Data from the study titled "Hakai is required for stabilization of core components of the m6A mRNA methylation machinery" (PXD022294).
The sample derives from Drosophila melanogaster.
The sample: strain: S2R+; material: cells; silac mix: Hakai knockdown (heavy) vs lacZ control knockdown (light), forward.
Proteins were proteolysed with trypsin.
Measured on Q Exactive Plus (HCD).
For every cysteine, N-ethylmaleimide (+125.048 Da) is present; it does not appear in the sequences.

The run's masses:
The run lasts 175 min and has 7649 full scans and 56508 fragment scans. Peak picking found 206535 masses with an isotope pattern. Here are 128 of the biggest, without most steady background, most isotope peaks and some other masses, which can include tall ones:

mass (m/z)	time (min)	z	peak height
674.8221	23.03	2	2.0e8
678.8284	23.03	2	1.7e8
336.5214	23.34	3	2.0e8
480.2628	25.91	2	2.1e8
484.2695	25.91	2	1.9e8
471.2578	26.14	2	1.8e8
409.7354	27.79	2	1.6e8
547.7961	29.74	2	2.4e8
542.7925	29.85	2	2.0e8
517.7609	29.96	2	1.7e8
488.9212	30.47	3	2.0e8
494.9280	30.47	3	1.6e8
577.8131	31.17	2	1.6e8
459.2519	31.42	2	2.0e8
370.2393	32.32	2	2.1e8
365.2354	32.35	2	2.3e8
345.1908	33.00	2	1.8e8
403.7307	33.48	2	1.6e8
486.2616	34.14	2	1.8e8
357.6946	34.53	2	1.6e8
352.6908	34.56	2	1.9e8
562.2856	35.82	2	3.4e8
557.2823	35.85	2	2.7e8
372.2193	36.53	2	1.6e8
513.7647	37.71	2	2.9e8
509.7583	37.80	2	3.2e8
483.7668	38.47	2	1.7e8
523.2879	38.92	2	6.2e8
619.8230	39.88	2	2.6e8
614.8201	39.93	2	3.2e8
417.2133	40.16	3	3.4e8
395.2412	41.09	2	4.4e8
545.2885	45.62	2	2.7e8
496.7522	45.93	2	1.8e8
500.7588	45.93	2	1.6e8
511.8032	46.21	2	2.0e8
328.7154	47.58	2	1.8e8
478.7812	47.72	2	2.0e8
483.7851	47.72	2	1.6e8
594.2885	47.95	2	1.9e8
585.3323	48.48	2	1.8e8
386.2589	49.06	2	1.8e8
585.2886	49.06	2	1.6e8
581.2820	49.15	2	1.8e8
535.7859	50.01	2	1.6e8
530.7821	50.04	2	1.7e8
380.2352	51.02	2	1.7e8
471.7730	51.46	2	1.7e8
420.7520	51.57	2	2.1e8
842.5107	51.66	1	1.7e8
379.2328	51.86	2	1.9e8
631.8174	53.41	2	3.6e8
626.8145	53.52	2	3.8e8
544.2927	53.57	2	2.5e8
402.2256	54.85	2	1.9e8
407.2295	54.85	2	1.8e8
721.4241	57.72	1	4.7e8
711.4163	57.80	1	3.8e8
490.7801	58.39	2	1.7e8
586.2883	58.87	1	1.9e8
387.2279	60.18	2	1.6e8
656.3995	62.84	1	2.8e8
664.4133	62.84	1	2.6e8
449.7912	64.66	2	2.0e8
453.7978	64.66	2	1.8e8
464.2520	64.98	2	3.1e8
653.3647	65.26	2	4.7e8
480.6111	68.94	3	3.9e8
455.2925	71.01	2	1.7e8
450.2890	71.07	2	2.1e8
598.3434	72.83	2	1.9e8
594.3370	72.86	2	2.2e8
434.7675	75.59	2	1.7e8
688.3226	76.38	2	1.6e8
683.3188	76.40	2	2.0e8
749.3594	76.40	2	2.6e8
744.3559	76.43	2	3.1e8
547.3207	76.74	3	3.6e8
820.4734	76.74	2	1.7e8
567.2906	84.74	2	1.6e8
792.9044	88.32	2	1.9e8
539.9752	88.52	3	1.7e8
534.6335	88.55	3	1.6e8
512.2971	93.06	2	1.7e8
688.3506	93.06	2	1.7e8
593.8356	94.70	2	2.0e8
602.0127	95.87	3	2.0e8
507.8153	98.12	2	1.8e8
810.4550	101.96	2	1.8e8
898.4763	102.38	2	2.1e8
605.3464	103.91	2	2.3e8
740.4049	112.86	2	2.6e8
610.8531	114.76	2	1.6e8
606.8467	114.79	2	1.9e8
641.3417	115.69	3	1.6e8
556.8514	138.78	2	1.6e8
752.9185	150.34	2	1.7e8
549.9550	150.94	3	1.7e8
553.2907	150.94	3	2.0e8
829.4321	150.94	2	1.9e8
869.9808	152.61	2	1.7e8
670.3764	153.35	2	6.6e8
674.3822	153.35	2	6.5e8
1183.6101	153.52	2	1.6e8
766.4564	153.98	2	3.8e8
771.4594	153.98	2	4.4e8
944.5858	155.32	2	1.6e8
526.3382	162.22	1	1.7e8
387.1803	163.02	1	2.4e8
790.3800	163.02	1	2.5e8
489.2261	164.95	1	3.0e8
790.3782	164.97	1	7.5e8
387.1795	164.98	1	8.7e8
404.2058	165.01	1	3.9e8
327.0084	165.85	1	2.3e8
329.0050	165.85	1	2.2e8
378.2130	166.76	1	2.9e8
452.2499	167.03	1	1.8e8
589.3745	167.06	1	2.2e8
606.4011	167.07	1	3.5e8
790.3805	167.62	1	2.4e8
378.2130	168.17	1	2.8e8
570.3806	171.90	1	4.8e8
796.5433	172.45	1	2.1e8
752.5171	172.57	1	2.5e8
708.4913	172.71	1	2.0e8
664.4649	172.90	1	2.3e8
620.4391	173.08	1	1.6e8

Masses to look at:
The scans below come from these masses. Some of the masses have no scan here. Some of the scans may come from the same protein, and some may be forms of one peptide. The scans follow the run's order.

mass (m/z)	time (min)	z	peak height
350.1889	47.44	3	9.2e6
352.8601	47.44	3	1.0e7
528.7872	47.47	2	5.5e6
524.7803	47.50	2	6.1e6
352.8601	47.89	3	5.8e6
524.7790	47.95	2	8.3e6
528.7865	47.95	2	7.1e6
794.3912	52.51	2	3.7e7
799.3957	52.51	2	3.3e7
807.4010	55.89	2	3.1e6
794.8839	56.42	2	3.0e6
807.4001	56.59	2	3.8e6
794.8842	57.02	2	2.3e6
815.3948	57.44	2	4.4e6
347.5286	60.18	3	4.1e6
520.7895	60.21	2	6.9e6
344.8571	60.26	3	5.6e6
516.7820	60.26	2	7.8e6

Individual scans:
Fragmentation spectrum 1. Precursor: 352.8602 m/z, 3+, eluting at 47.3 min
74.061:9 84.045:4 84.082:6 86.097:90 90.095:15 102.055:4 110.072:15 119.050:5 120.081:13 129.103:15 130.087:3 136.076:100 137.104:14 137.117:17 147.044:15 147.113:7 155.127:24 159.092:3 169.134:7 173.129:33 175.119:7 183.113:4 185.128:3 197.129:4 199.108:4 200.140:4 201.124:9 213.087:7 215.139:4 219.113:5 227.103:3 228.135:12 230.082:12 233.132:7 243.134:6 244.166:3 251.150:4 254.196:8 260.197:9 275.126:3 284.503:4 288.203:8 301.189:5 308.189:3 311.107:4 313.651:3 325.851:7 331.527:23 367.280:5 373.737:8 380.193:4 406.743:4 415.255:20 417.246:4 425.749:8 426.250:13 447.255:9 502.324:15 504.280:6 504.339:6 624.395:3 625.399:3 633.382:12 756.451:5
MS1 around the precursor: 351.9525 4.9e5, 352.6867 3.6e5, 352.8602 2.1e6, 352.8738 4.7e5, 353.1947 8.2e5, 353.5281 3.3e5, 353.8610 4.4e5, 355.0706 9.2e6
Fragment matches: y1 = 155.13, y2 = 254.20, y3 = 367.28, y4 = 504.34, y5 = 633.38, y6++ = 373.74, y7++ = 447.26, b2 = 311.11, y1-H2O = 137.12, y5-H2O++ = 308.19, y7-CH4SO++ = 415.26, p-CH4SO+++ = 331.53, IE-CO internal = 215.14, IE internal = 243.13, HL internal = 251.15, IEH internal = 380.19, immonium E-H2O = 84.05, immonium L/I = 86.10, immonium E = 102.06, immonium H = 110.07, immonium Y = 136.08
Candidate sequences:
1) YM(+15.99)IEHLVK(+8.01)	95%

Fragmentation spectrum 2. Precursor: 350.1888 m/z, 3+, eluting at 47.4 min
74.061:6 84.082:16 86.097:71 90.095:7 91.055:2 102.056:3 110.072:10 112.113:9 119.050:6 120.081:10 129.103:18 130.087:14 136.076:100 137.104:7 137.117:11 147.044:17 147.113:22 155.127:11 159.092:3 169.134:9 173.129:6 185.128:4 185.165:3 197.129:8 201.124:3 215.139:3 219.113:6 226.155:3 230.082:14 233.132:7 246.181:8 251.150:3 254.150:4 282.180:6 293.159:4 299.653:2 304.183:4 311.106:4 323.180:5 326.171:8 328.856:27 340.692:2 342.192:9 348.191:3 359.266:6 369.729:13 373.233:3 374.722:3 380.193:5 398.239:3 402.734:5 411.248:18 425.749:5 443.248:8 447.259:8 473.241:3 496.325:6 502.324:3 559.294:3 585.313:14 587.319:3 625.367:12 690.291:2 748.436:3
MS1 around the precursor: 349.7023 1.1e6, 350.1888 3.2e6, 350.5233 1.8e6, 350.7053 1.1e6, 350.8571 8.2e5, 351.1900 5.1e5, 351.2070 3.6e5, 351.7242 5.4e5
Relative to scan 1, this peptide measures about 8.01 Da lighter. Recurring here: scan 1's b2. Shifted by that mass: that scan's y1 to 147.11, y2 to 246.18, y3 to 359.27, y4 to 496.33, y5 to 625.37.
Fragment matches: y1 = 147.11, y1++ = 74.06, y2 = 246.18, y3 = 359.27, y4 = 496.33, y5 = 625.37, y6++ = 369.73, y7++ = 443.25, b2 = 311.11, b5 = 690.29, y1-H2O = 129.10, y1-NH3 = 130.09, y5-H2O++ = 304.18, y7-CH4SO++ = 411.25, p-CH4SO+++ = 328.86, HL internal = 251.15, IEH internal = 380.19, immonium K-NH3 = 84.08, immonium L/I = 86.10, immonium E = 102.06, immonium H = 110.07, immonium Y = 136.08
Candidate sequences:
1) YM(+15.99)IEHLVK	99%

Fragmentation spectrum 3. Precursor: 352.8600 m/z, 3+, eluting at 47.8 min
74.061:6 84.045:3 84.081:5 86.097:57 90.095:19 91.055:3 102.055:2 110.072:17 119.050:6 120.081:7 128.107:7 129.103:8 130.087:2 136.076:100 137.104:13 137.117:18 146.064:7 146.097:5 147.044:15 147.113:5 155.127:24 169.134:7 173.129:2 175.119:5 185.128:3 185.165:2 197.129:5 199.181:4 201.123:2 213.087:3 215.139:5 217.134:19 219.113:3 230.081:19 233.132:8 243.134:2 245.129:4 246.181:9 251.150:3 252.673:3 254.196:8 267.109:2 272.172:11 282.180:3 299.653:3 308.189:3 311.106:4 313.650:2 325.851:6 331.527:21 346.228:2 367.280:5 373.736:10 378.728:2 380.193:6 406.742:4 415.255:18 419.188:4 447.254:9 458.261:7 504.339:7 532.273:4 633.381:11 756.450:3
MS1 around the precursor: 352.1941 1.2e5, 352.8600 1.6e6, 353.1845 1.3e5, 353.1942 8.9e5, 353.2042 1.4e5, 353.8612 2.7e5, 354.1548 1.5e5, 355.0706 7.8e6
The same precursor as scan 1 and at about the same time. Shared peaks include scan 1's b2, y1, y2, y3, y4, y5, y6++ and y7++.
Fragment matches: y1 = 155.13, y2 = 254.20, y3 = 367.28, y4 = 504.34, y4++ = 252.67, y5 = 633.38, y6++ = 373.74, y7++ = 447.25, b2 = 311.11, y1-H2O = 137.12, y5-H2O++ = 308.19, y7-CH4SO++ = 415.26, p-CH4SO+++ = 331.53, IE-CO internal = 215.14, IE internal = 243.13, HL internal = 251.15, EH internal = 267.11, IEH internal = 380.19, immonium E-H2O = 84.05, immonium L/I = 86.10, immonium E = 102.06, immonium H = 110.07, immonium Y = 136.08
Candidate sequences:
1) YM(+15.99)IEHLVK(+8.01)	99%

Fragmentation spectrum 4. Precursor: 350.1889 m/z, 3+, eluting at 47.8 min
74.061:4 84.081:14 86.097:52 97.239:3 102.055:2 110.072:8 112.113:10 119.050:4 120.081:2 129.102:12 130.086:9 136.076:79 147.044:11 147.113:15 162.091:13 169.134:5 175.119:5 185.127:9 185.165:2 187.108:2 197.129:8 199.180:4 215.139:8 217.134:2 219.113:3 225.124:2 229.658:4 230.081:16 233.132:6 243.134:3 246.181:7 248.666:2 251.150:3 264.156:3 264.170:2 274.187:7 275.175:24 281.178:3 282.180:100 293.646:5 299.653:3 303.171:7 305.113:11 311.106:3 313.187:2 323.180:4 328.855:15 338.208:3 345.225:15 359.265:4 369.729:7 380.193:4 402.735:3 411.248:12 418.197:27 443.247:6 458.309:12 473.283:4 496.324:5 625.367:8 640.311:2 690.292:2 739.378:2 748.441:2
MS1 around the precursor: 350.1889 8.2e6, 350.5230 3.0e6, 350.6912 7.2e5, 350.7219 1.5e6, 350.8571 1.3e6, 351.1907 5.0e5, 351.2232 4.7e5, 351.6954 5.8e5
Same precursor as scan 2 and at about the same time. Shared peaks include scan 2's y1, y1++, y2, y3, y4, y5, y6++ and y7++.
Fragment matches: y1 = 147.11, y1++ = 74.06, y2 = 246.18, y3 = 359.27, y4 = 496.32, y4++ = 248.67, y5 = 625.37, y5++ = 313.19, y6++ = 369.73, y7++ = 443.25, b2 = 311.11, b5 = 690.29, y1-H2O = 129.10, y1-NH3 = 130.09, y7-CH4SO++ = 411.25, b6-CH4SO = 739.38, p-CH4SO+++ = 328.86, IEH internal = 380.19, immonium K-NH3 = 84.08, immonium L/I = 86.10, immonium E = 102.06, immonium H = 110.07, immonium Y = 136.08
Candidate sequences:
1) YM(+15.99)IEHLVK	99%

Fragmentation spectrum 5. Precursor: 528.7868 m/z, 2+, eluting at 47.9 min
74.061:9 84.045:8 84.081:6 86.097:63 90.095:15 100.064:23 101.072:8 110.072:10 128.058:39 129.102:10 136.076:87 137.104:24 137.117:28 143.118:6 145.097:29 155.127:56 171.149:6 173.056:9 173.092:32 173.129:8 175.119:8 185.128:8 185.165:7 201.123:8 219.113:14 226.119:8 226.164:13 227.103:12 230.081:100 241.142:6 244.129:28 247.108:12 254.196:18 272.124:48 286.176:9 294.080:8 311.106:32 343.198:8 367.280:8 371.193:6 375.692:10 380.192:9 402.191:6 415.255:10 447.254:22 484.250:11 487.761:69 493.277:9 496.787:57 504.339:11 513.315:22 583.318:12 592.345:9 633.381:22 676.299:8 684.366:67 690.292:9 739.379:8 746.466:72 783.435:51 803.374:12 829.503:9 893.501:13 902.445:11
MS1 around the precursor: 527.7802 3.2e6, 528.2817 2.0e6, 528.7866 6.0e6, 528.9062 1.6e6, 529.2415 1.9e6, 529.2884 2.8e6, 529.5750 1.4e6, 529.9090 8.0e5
Same neutral mass as scan 1, in a different charge state. Recurring here: scan 1's b2, y1, y2, y3, y4, y5 and y7++.
Fragment matches: y1 = 155.13, y2 = 254.20, y3 = 367.28, y4 = 504.34, y5 = 633.38, y6 = 746.47, y7 = 893.50, y7++ = 447.25, b2 = 311.11, b5 = 690.29, b6 = 803.37, b6++ = 402.19, b7 = 902.45, y1-H2O = 137.12, y7-CH4SO = 829.50, y7-CH4SO++ = 415.26, b2-CH4SO = 247.11, b6-CH4SO = 739.38, p-CH4SO++ = 496.79, IEH internal = 380.19, IEHL internal = 493.28, immonium E-H2O = 84.05, immonium L/I = 86.10, immonium H = 110.07, immonium Y = 136.08
Candidate sequences:
1) YM(+15.99)IEHLVK(+8.01)	99%

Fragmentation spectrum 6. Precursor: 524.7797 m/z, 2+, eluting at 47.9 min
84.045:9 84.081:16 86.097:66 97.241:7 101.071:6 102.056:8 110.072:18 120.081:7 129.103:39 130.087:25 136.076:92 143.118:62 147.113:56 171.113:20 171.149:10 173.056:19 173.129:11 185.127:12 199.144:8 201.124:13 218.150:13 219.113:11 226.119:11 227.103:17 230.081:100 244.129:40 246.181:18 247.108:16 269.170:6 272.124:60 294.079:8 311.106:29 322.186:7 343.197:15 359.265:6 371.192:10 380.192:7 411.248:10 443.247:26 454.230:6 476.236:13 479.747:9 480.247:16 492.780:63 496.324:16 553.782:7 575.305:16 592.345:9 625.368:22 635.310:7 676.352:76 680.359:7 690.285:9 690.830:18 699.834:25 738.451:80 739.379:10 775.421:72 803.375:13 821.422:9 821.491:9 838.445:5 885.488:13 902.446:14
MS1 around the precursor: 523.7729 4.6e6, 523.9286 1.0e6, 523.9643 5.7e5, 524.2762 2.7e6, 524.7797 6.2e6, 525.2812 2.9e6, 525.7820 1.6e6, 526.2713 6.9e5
Same neutral mass as scan 4, in a different charge state and at about the same time. Shared peaks include scan 4's b2, y1, y2, y3, y4, y5 and y7++.
Fragment matches: y1 = 147.11, y2 = 246.18, y3 = 359.27, y4 = 496.32, y5 = 625.37, y6 = 738.45, y7 = 885.49, y7++ = 443.25, b2 = 311.11, b6 = 803.38, b7 = 902.45, y1-H2O = 129.10, y1-NH3 = 130.09, y7-CH4SO = 821.49, y7-CH4SO++ = 411.25, b2-CH4SO = 247.11, b6-CH4SO = 739.38, b7-CH4SO = 838.45, p-CH4SO++ = 492.78, IEH internal = 380.19, immonium E-H2O = 84.05, immonium K-NH3 = 84.08, immonium L/I = 86.10, immonium E = 102.06, immonium H = 110.07, immonium Y = 136.08
Candidate sequences:
1) YM(+15.99)IEHLVK	99%

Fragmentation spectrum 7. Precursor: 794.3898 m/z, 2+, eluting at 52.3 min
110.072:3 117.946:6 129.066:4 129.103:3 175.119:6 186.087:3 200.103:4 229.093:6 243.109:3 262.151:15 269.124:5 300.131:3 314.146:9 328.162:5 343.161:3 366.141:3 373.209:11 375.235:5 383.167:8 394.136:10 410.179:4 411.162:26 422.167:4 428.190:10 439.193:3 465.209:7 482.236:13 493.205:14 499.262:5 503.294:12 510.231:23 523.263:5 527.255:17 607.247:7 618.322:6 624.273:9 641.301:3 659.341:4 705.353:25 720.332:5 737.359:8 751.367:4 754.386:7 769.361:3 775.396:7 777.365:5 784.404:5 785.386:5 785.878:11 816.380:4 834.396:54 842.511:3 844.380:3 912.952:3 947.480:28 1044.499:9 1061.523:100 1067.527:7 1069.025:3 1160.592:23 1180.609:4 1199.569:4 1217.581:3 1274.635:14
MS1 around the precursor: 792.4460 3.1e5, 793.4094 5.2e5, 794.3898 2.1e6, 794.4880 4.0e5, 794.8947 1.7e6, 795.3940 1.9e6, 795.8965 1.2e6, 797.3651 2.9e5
Fragment matches: y1 = 175.12, y2 = 262.15, y3 = 375.24, y4 = 503.29, y5 = 618.32, y6 = 705.35, y7 = 834.40, y8 = 947.48, y9 = 1061.52, y10 = 1160.59, y11 = 1274.64, b2 = 129.07, b3 = 200.10, b4 = 314.15, b5 = 428.19, b6 = 527.26, b7 = 641.30, b8 = 754.39, y7-H2O = 816.38, y9-NH3 = 1044.50, b5-H2O = 410.18, b5-NH3 = 411.16, b6-NH3 = 510.23, b7-NH3 = 624.27, b8-NH3 = 737.36, a6 = 499.26, p-H2O++ = 785.39, p-NH3++ = 785.88, AN internal = 186.09, NN internal = 229.09, GAN internal = 243.11, ANN internal = 300.13, NNV internal = 328.16
Candidate sequences:
1) AGANNVNIESDQISR	99%

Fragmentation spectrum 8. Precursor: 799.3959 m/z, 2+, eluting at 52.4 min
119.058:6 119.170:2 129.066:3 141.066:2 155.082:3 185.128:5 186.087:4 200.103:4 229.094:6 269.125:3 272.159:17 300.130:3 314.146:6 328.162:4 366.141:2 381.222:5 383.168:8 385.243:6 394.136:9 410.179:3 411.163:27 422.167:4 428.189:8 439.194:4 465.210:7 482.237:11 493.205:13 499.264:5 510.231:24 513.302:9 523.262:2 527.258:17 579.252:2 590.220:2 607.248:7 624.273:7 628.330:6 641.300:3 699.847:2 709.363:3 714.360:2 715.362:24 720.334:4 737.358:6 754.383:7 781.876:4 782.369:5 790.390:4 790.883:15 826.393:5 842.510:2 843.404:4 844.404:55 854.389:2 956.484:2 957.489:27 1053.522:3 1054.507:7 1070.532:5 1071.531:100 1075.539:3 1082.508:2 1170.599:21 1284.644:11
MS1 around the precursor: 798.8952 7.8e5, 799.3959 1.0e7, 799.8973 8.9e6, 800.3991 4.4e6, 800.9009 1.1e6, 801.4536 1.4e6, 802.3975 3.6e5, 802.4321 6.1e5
Compared with scan 7, the neutral mass is about 10.01 Da heavier. The peaks in common include scan 7's b2, b3, b4, b5, b6, b7 and b8. Moved by the same mass: that scan's y1 to 185.13, y2 to 272.16, y3 to 385.24, y4 to 513.30, y5 to 628.33.
Fragment matches: y1 = 185.13, y2 = 272.16, y3 = 385.24, y4 = 513.30, y5 = 628.33, y6 = 715.36, y7 = 844.40, y8 = 957.49, y9 = 1071.53, y10 = 1170.60, y11 = 1284.64, y12++ = 699.85, b2 = 129.07, b3 = 200.10, b4 = 314.15, b5 = 428.19, b6 = 527.26, b7 = 641.30, b8 = 754.38, y7-H2O = 826.39, y9-H2O = 1053.52, y9-NH3 = 1054.51, b5-H2O = 410.18, b5-NH3 = 411.16, b6-NH3 = 510.23, b7-NH3 = 624.27, b8-NH3 = 737.36, a6 = 499.26, p-H2O++ = 790.39, p-NH3++ = 790.88, AN internal = 186.09, NN internal = 229.09, ANN internal = 300.13, NNV internal = 328.16
Candidate sequences:
1) AGANNVNIESDQISR(+10.01)	99%

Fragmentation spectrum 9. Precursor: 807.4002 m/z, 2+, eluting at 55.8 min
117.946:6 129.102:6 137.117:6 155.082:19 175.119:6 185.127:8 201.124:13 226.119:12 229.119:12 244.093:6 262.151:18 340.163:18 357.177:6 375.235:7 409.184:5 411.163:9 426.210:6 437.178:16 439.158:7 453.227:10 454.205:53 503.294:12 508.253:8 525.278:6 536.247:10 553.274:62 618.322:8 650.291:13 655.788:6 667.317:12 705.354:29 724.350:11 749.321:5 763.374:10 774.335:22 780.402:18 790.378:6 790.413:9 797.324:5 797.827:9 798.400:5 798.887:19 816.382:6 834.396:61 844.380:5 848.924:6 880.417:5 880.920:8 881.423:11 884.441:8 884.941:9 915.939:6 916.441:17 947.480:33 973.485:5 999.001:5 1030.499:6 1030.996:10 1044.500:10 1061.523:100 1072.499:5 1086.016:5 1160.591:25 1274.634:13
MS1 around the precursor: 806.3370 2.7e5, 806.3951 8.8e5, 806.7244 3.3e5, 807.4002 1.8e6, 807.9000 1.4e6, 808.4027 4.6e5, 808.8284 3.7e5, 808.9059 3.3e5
Compared with scan 7, this peptide measures about 26.02 Da heavier. Recurring here: that scan's y4, y5, y6, y7, y8, y9, y10 and y11. Moved by the same mass: scan 7's b2 to 155.08, b3 to 226.12, b4 to 340.16, b5 to 454.21, b6 to 553.27.
Fragment matches: y1 = 175.12, y2 = 262.15, y3 = 375.24, y4 = 503.29, y5 = 618.32, y6 = 705.35, y7 = 834.40, y8 = 947.48, y9 = 1061.52, y10 = 1160.59, y11 = 1274.63, b2 = 155.08, b3 = 226.12, b4 = 340.16, b5 = 454.21, b6 = 553.27, b7 = 667.32, b8 = 780.40, y7-H2O = 816.38, y7-NH3++ = 409.18, y9-NH3 = 1044.50, b5-NH3 = 437.18, b6-NH3 = 536.25, b7-NH3 = 650.29, b8-NH3 = 763.37, a5 = 426.21, a6 = 525.28, p-H2O++ = 798.40, p-NH3++ = 798.89, IS internal = 201.12, DQ internal = 244.09, NIE internal = 357.18
Candidate sequences:
1) (+26.02)-AGANNVNIESDQISR	80%

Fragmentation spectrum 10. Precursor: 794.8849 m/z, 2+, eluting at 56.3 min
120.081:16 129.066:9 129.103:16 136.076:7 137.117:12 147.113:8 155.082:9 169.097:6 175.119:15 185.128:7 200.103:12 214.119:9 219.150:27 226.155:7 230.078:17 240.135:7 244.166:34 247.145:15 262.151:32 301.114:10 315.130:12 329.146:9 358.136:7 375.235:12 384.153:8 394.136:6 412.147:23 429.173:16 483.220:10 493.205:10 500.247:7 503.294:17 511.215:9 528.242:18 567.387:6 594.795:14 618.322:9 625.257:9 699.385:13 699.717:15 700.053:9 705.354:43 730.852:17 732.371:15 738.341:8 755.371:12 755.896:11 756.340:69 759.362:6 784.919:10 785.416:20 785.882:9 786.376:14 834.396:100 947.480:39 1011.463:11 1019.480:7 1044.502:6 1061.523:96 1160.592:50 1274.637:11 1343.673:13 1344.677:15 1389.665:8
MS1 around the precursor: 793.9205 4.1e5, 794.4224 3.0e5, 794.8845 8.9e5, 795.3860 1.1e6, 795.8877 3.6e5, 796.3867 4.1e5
Relative to scan 7, the neutral mass is about 0.99 Da heavier. The peaks in common include scan 7's y4, y5, y6, y7, y8, y9, y10 and y11. Shifted by that mass: scan 7's b4 to 315.13, b5 to 429.17, b6 to 528.24, b8 to 755.37.
Fragment matches: y1 = 175.12, y2 = 262.15, y3 = 375.24, y4 = 503.29, y5 = 618.32, y6 = 705.35, y7 = 834.40, y8 = 947.48, y9 = 1061.52, y10 = 1160.59, y11 = 1274.64, y12 = 1389.67, y13++ = 730.85, y14++ = 759.36, b2 = 129.07, b3 = 200.10, b4 = 315.13, b5 = 429.17, b6 = 528.24, b8 = 755.37, y9-NH3 = 1044.50, b5-NH3 = 412.15, b6-NH3 = 511.22, b7-NH3 = 625.26, b8-NH3 = 738.34, a6 = 500.25, p-H2O++ = 785.88, p-NH3++ = 786.38, NV internal = 214.12, N(+0.98)N internal = 230.08, AN(+0.98)N internal = 301.11, N(+0.98)NV internal = 329.15, GAN(+0.98)N internal = 358.14
Candidate sequences:
1) AGAN(+0.98)NVNIESDQISR	99%

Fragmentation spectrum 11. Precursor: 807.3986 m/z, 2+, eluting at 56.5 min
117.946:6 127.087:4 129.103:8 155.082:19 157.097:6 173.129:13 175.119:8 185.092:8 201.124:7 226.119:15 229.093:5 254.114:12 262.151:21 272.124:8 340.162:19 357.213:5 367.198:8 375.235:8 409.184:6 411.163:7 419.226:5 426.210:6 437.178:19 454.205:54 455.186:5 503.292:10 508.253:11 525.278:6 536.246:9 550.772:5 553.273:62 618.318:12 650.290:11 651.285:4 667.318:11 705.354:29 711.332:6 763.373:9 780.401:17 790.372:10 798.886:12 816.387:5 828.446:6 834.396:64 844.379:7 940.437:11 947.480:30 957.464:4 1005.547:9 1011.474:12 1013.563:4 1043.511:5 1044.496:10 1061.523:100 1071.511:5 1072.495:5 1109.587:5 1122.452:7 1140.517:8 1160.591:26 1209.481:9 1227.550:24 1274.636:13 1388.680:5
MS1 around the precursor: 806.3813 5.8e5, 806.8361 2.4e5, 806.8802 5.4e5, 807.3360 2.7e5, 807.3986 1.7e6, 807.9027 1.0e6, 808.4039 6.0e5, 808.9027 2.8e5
Against scan 7, this peptide measures about 26.02 Da heavier. The peaks in common include scan 7's y4, y5, y6, y7, y8, y9, y10 and y11. Shifted by that mass: that scan's b2 to 155.08, b3 to 226.12, b4 to 340.16, b5 to 454.21, b6 to 553.27.
Fragment matches: y1 = 175.12, y2 = 262.15, y3 = 375.24, y4 = 503.29, y5 = 618.32, y6 = 705.35, y7 = 834.40, y8 = 947.48, y9 = 1061.52, y10 = 1160.59, y11 = 1274.64, y12 = 1388.68, b2 = 155.08, b3 = 226.12, b4 = 340.16, b5 = 454.21, b6 = 553.27, b7 = 667.32, b8 = 780.40, y7-H2O = 816.39, y7-NH3++ = 409.18, y9-H2O = 1043.51, y9-NH3 = 1044.50, b5-NH3 = 437.18, b6-NH3 = 536.25, b7-NH3 = 650.29, b8-NH3 = 763.37, a2 = 127.09, a5 = 426.21, a6 = 525.28, p-NH3++ = 798.89, IS-CO internal = 173.13, IS internal = 201.12, NN internal = 229.09
Candidate sequences:
1) (+26.02)-AGANNVNIESDQISR	85%

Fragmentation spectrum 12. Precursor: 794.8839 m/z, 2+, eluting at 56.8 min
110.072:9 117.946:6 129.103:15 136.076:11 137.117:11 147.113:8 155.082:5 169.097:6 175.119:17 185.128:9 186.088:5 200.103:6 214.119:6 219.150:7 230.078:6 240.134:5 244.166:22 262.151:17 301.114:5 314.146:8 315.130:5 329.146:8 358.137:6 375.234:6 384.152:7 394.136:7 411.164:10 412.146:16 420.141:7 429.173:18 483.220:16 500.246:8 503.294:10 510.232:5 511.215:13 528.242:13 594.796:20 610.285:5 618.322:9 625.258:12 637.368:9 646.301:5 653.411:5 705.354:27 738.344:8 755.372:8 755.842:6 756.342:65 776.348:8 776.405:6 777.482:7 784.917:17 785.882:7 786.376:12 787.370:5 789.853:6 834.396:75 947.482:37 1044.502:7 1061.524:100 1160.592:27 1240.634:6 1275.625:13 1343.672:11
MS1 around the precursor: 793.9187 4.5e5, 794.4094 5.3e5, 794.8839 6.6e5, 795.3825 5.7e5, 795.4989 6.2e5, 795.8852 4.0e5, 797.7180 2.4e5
The same precursor as scan 10 and at about the same time. A modification may sit on another residue here, which would move the fragments between the two sites. The peaks in common include that scan's y3, y4, y5, y6, y7, y8, y9 and y10.
Fragment matches: y1 = 175.12, y2 = 262.15, y3 = 375.23, y4 = 503.29, y5 = 618.32, y6 = 705.35, y7 = 834.40, y8 = 947.48, y9 = 1061.52, y10 = 1160.59, y11 = 1275.63, b3 = 200.10, b4 = 314.15, b5 = 429.17, b6 = 528.24, b8 = 755.37, y9-NH3 = 1044.50, b5-H2O = 411.16, b5-NH3 = 412.15, b6-H2O = 510.23, b6-NH3 = 511.22, b7-NH3 = 625.26, b8-NH3 = 738.34, a6 = 500.25, p-H2O++ = 785.88, p-NH3++ = 786.38, AN internal = 186.09, VN internal = 214.12, NN(+0.98) internal = 230.08, ANN(+0.98) internal = 301.11, NN(+0.98)V internal = 329.15, GANN(+0.98) internal = 358.14
Candidate sequences:
1) AGANN(+0.98)VNIESDQISR	85%
2) AGAN(+0.98)NVNIESDQISR	15%

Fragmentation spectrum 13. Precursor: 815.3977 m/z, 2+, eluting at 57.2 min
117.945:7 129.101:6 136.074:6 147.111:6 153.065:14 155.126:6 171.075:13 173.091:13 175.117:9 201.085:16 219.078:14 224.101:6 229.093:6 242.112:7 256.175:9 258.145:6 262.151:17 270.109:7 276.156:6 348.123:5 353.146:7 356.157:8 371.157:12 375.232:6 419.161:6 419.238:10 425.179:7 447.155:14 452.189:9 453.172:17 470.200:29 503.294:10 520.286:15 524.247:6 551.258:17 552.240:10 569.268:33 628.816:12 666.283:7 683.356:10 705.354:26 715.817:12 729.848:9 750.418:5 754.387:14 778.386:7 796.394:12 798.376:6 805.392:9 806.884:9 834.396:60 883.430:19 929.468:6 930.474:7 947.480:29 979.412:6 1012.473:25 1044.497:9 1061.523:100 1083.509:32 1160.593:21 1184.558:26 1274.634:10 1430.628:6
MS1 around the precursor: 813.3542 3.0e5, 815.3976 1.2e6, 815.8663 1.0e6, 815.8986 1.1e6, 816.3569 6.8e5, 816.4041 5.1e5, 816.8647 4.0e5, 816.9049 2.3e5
Fragment matches: y1 = 175.12, y2 = 262.15, y3 = 375.23, y4 = 503.29, y6 = 705.35, y7 = 834.40, y8 = 947.48, y9 = 1061.52, y10 = 1160.59, y11 = 1274.63, b2 = 171.08, b3 = 242.11, b4 = 356.16, b5 = 470.20, b6 = 569.27, b8 = 796.39, b10 = 1012.47, y8-H2O = 929.47, y9-NH3 = 1044.50, y11-H2O++ = 628.82, b2-H2O = 153.07, b3-H2O = 224.10, b5-H2O = 452.19, b5-NH3 = 453.17, b6-H2O = 551.26, b6-NH3 = 552.24, b7-NH3 = 666.28, b8-H2O = 778.39, p-NH3++ = 806.88, NN internal = 229.09
Candidate sequences:
1) (+42.01)-AGANNVNIESDQISR	25%

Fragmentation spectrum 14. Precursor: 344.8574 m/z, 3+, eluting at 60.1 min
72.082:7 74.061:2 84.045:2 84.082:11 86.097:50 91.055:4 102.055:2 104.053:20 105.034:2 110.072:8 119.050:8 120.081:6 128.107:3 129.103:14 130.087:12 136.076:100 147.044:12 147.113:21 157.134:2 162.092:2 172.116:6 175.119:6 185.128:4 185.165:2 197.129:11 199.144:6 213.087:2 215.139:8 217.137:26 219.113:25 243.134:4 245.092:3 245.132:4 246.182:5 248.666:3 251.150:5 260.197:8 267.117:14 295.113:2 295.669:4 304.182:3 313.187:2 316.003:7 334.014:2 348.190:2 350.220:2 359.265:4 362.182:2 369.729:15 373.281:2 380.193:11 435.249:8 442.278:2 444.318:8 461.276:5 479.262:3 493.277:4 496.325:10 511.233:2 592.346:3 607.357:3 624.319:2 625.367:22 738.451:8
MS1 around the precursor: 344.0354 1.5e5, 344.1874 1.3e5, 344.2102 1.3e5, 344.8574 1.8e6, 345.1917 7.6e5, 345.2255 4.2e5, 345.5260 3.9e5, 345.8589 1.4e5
Relative to scan 2, this peptide measures about 15.99 Da lighter. Shared peaks include that scan's y1, y1++, y2, y3, y4, y5 and y6++. Shifted by that mass, divided by the ion's charge: that scan's b2 to 295.11, y7++ to 435.25.
Fragment matches: y1 = 147.11, y1++ = 74.06, y2 = 246.18, y3 = 359.27, y4 = 496.33, y4++ = 248.67, y5 = 625.37, y5++ = 313.19, y6 = 738.45, y6++ = 369.73, y7++ = 435.25, b2 = 295.11, y1-H2O = 129.10, y1-NH3 = 130.09, y5-H2O = 607.36, y5-H2O++ = 304.18, a2 = 267.12, IE-CO internal = 215.14, MI-CO internal = 217.14, IE internal = 243.13, MI internal = 245.13, HL internal = 251.15, HLV internal = 350.22, IEH-H2O internal = 362.18, IEH internal = 380.19, EHLV internal = 479.26, IEHL internal = 493.28, MIEH internal = 511.23, immonium V = 72.08, immonium E-H2O = 84.05, immonium K-NH3 = 84.08, immonium L/I = 86.10, immonium E = 102.06, immonium M = 104.05, immonium H = 110.07, immonium Y = 136.08
Candidate sequences:
1) YMIEHLVK	99%

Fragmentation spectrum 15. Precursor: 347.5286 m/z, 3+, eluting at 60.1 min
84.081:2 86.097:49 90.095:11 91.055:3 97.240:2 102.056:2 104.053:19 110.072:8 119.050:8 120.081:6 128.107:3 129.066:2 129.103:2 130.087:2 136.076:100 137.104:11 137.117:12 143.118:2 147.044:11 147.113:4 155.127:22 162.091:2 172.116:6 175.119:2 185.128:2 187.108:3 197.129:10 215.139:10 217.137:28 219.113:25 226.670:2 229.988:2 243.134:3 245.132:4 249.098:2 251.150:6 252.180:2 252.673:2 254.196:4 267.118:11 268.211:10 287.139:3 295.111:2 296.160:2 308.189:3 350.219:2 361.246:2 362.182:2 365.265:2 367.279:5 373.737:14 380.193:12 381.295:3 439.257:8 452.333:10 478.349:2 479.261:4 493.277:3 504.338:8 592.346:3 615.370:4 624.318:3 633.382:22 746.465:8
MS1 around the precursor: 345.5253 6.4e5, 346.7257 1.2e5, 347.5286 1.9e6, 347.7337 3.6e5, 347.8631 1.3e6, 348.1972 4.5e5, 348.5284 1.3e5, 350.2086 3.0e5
Relative to scan 14, the neutral mass is about 8.01 Da heavier. The peaks in common include scan 14's b2. Moved by the same mass, divided by the ion's charge: scan 14's y1 to 155.13, y2 to 254.20, y3 to 367.28, y4 to 504.34, y4++ to 252.67.
Fragment matches: y1 = 155.13, y2 = 254.20, y3 = 367.28, y4 = 504.34, y4++ = 252.67, y5 = 633.38, y6 = 746.47, y6++ = 373.74, y7++ = 439.26, b2 = 295.11, y1-H2O = 137.12, y5-H2O = 615.37, y5-H2O++ = 308.19, a2 = 267.12, IE-CO internal = 215.14, MI-CO internal = 217.14, IE internal = 243.13, MI internal = 245.13, HL internal = 251.15, HLV internal = 350.22, IEH-H2O internal = 362.18, IEH internal = 380.19, EHLV internal = 479.26, IEHL internal = 493.28, immonium L/I = 86.10, immonium E = 102.06, immonium M = 104.05, immonium H = 110.07, immonium Y = 136.08
Candidate sequences:
1) YMIEHLVK(+8.01)	99%

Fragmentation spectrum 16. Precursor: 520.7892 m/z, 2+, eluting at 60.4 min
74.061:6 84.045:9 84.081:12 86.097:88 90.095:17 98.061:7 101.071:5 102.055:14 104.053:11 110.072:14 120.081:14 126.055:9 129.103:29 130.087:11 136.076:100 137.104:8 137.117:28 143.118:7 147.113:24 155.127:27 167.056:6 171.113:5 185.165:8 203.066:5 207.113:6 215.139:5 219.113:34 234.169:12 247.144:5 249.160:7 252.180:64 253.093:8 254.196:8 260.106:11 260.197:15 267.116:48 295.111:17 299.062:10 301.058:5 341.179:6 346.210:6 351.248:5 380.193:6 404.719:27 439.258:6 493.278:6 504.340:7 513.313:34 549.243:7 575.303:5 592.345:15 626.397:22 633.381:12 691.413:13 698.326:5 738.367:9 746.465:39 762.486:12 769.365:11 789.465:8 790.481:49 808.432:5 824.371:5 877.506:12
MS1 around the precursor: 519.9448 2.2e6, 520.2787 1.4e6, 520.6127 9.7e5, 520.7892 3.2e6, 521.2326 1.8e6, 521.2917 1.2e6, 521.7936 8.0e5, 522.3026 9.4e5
Same neutral mass as scan 15, at another charge and at about the same time. Recurring here: scan 15's b2, y1, y2, y4, y5, y6 and y7++.
Fragment matches: y1 = 155.13, y2 = 254.20, y4 = 504.34, y5 = 633.38, y6 = 746.47, y7 = 877.51, y7++ = 439.26, b2 = 295.11, y1-H2O = 137.12, b6-H2O = 769.37, a2 = 267.12, IEH internal = 380.19, IEHL internal = 493.28, immonium E-H2O = 84.05, immonium L/I = 86.10, immonium E = 102.06, immonium M = 104.05, immonium H = 110.07, immonium Y = 136.08
Candidate sequences:
1) YMIEHLVK(+8.01)	99%

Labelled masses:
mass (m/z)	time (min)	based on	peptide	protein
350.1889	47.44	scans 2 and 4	YM(+15.99)IEHLVK	polo
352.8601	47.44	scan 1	YM(+15.99)IEHLVK(+8.01)	polo
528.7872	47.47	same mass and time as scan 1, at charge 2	YM(+15.99)IEHLVK(+8.01)	polo
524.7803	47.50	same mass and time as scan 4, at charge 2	YM(+15.99)IEHLVK	polo
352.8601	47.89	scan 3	YM(+15.99)IEHLVK(+8.01)	polo
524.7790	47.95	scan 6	YM(+15.99)IEHLVK	polo
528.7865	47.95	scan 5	YM(+15.99)IEHLVK(+8.01)	polo
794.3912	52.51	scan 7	AGANNVNIESDQISR	polo
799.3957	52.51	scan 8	AGANNVNIESDQISR(+10.01)	polo
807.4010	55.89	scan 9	(+26.02)-AGANNVNIESDQISR (uncertain)	polo, if the peptide is right
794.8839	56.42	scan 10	AGAN(+0.98)NVNIESDQISR	polo
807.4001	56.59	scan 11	(+26.02)-AGANNVNIESDQISR	polo
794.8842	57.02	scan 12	AGANN(+0.98)VNIESDQISR (site uncertain)	polo
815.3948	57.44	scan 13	(+42.01)-AGANNVNIESDQISR (only a guess)	polo, if the peptide is right
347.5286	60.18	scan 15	YMIEHLVK(+8.01)	polo
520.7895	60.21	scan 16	YMIEHLVK(+8.01)	polo
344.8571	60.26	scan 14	YMIEHLVK	polo
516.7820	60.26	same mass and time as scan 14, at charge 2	YMIEHLVK	polo

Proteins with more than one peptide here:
- Scans 1, 2, 3, 4, 5, 6, 7, 8, 10, 11, 12, 14, 15 and 16: 2 peptides of Serine/threonine-protein kinase polo (polo, P52304). These scans cover residues 466-488 of its 576 residues. Scans 9 and 13 may belong here too.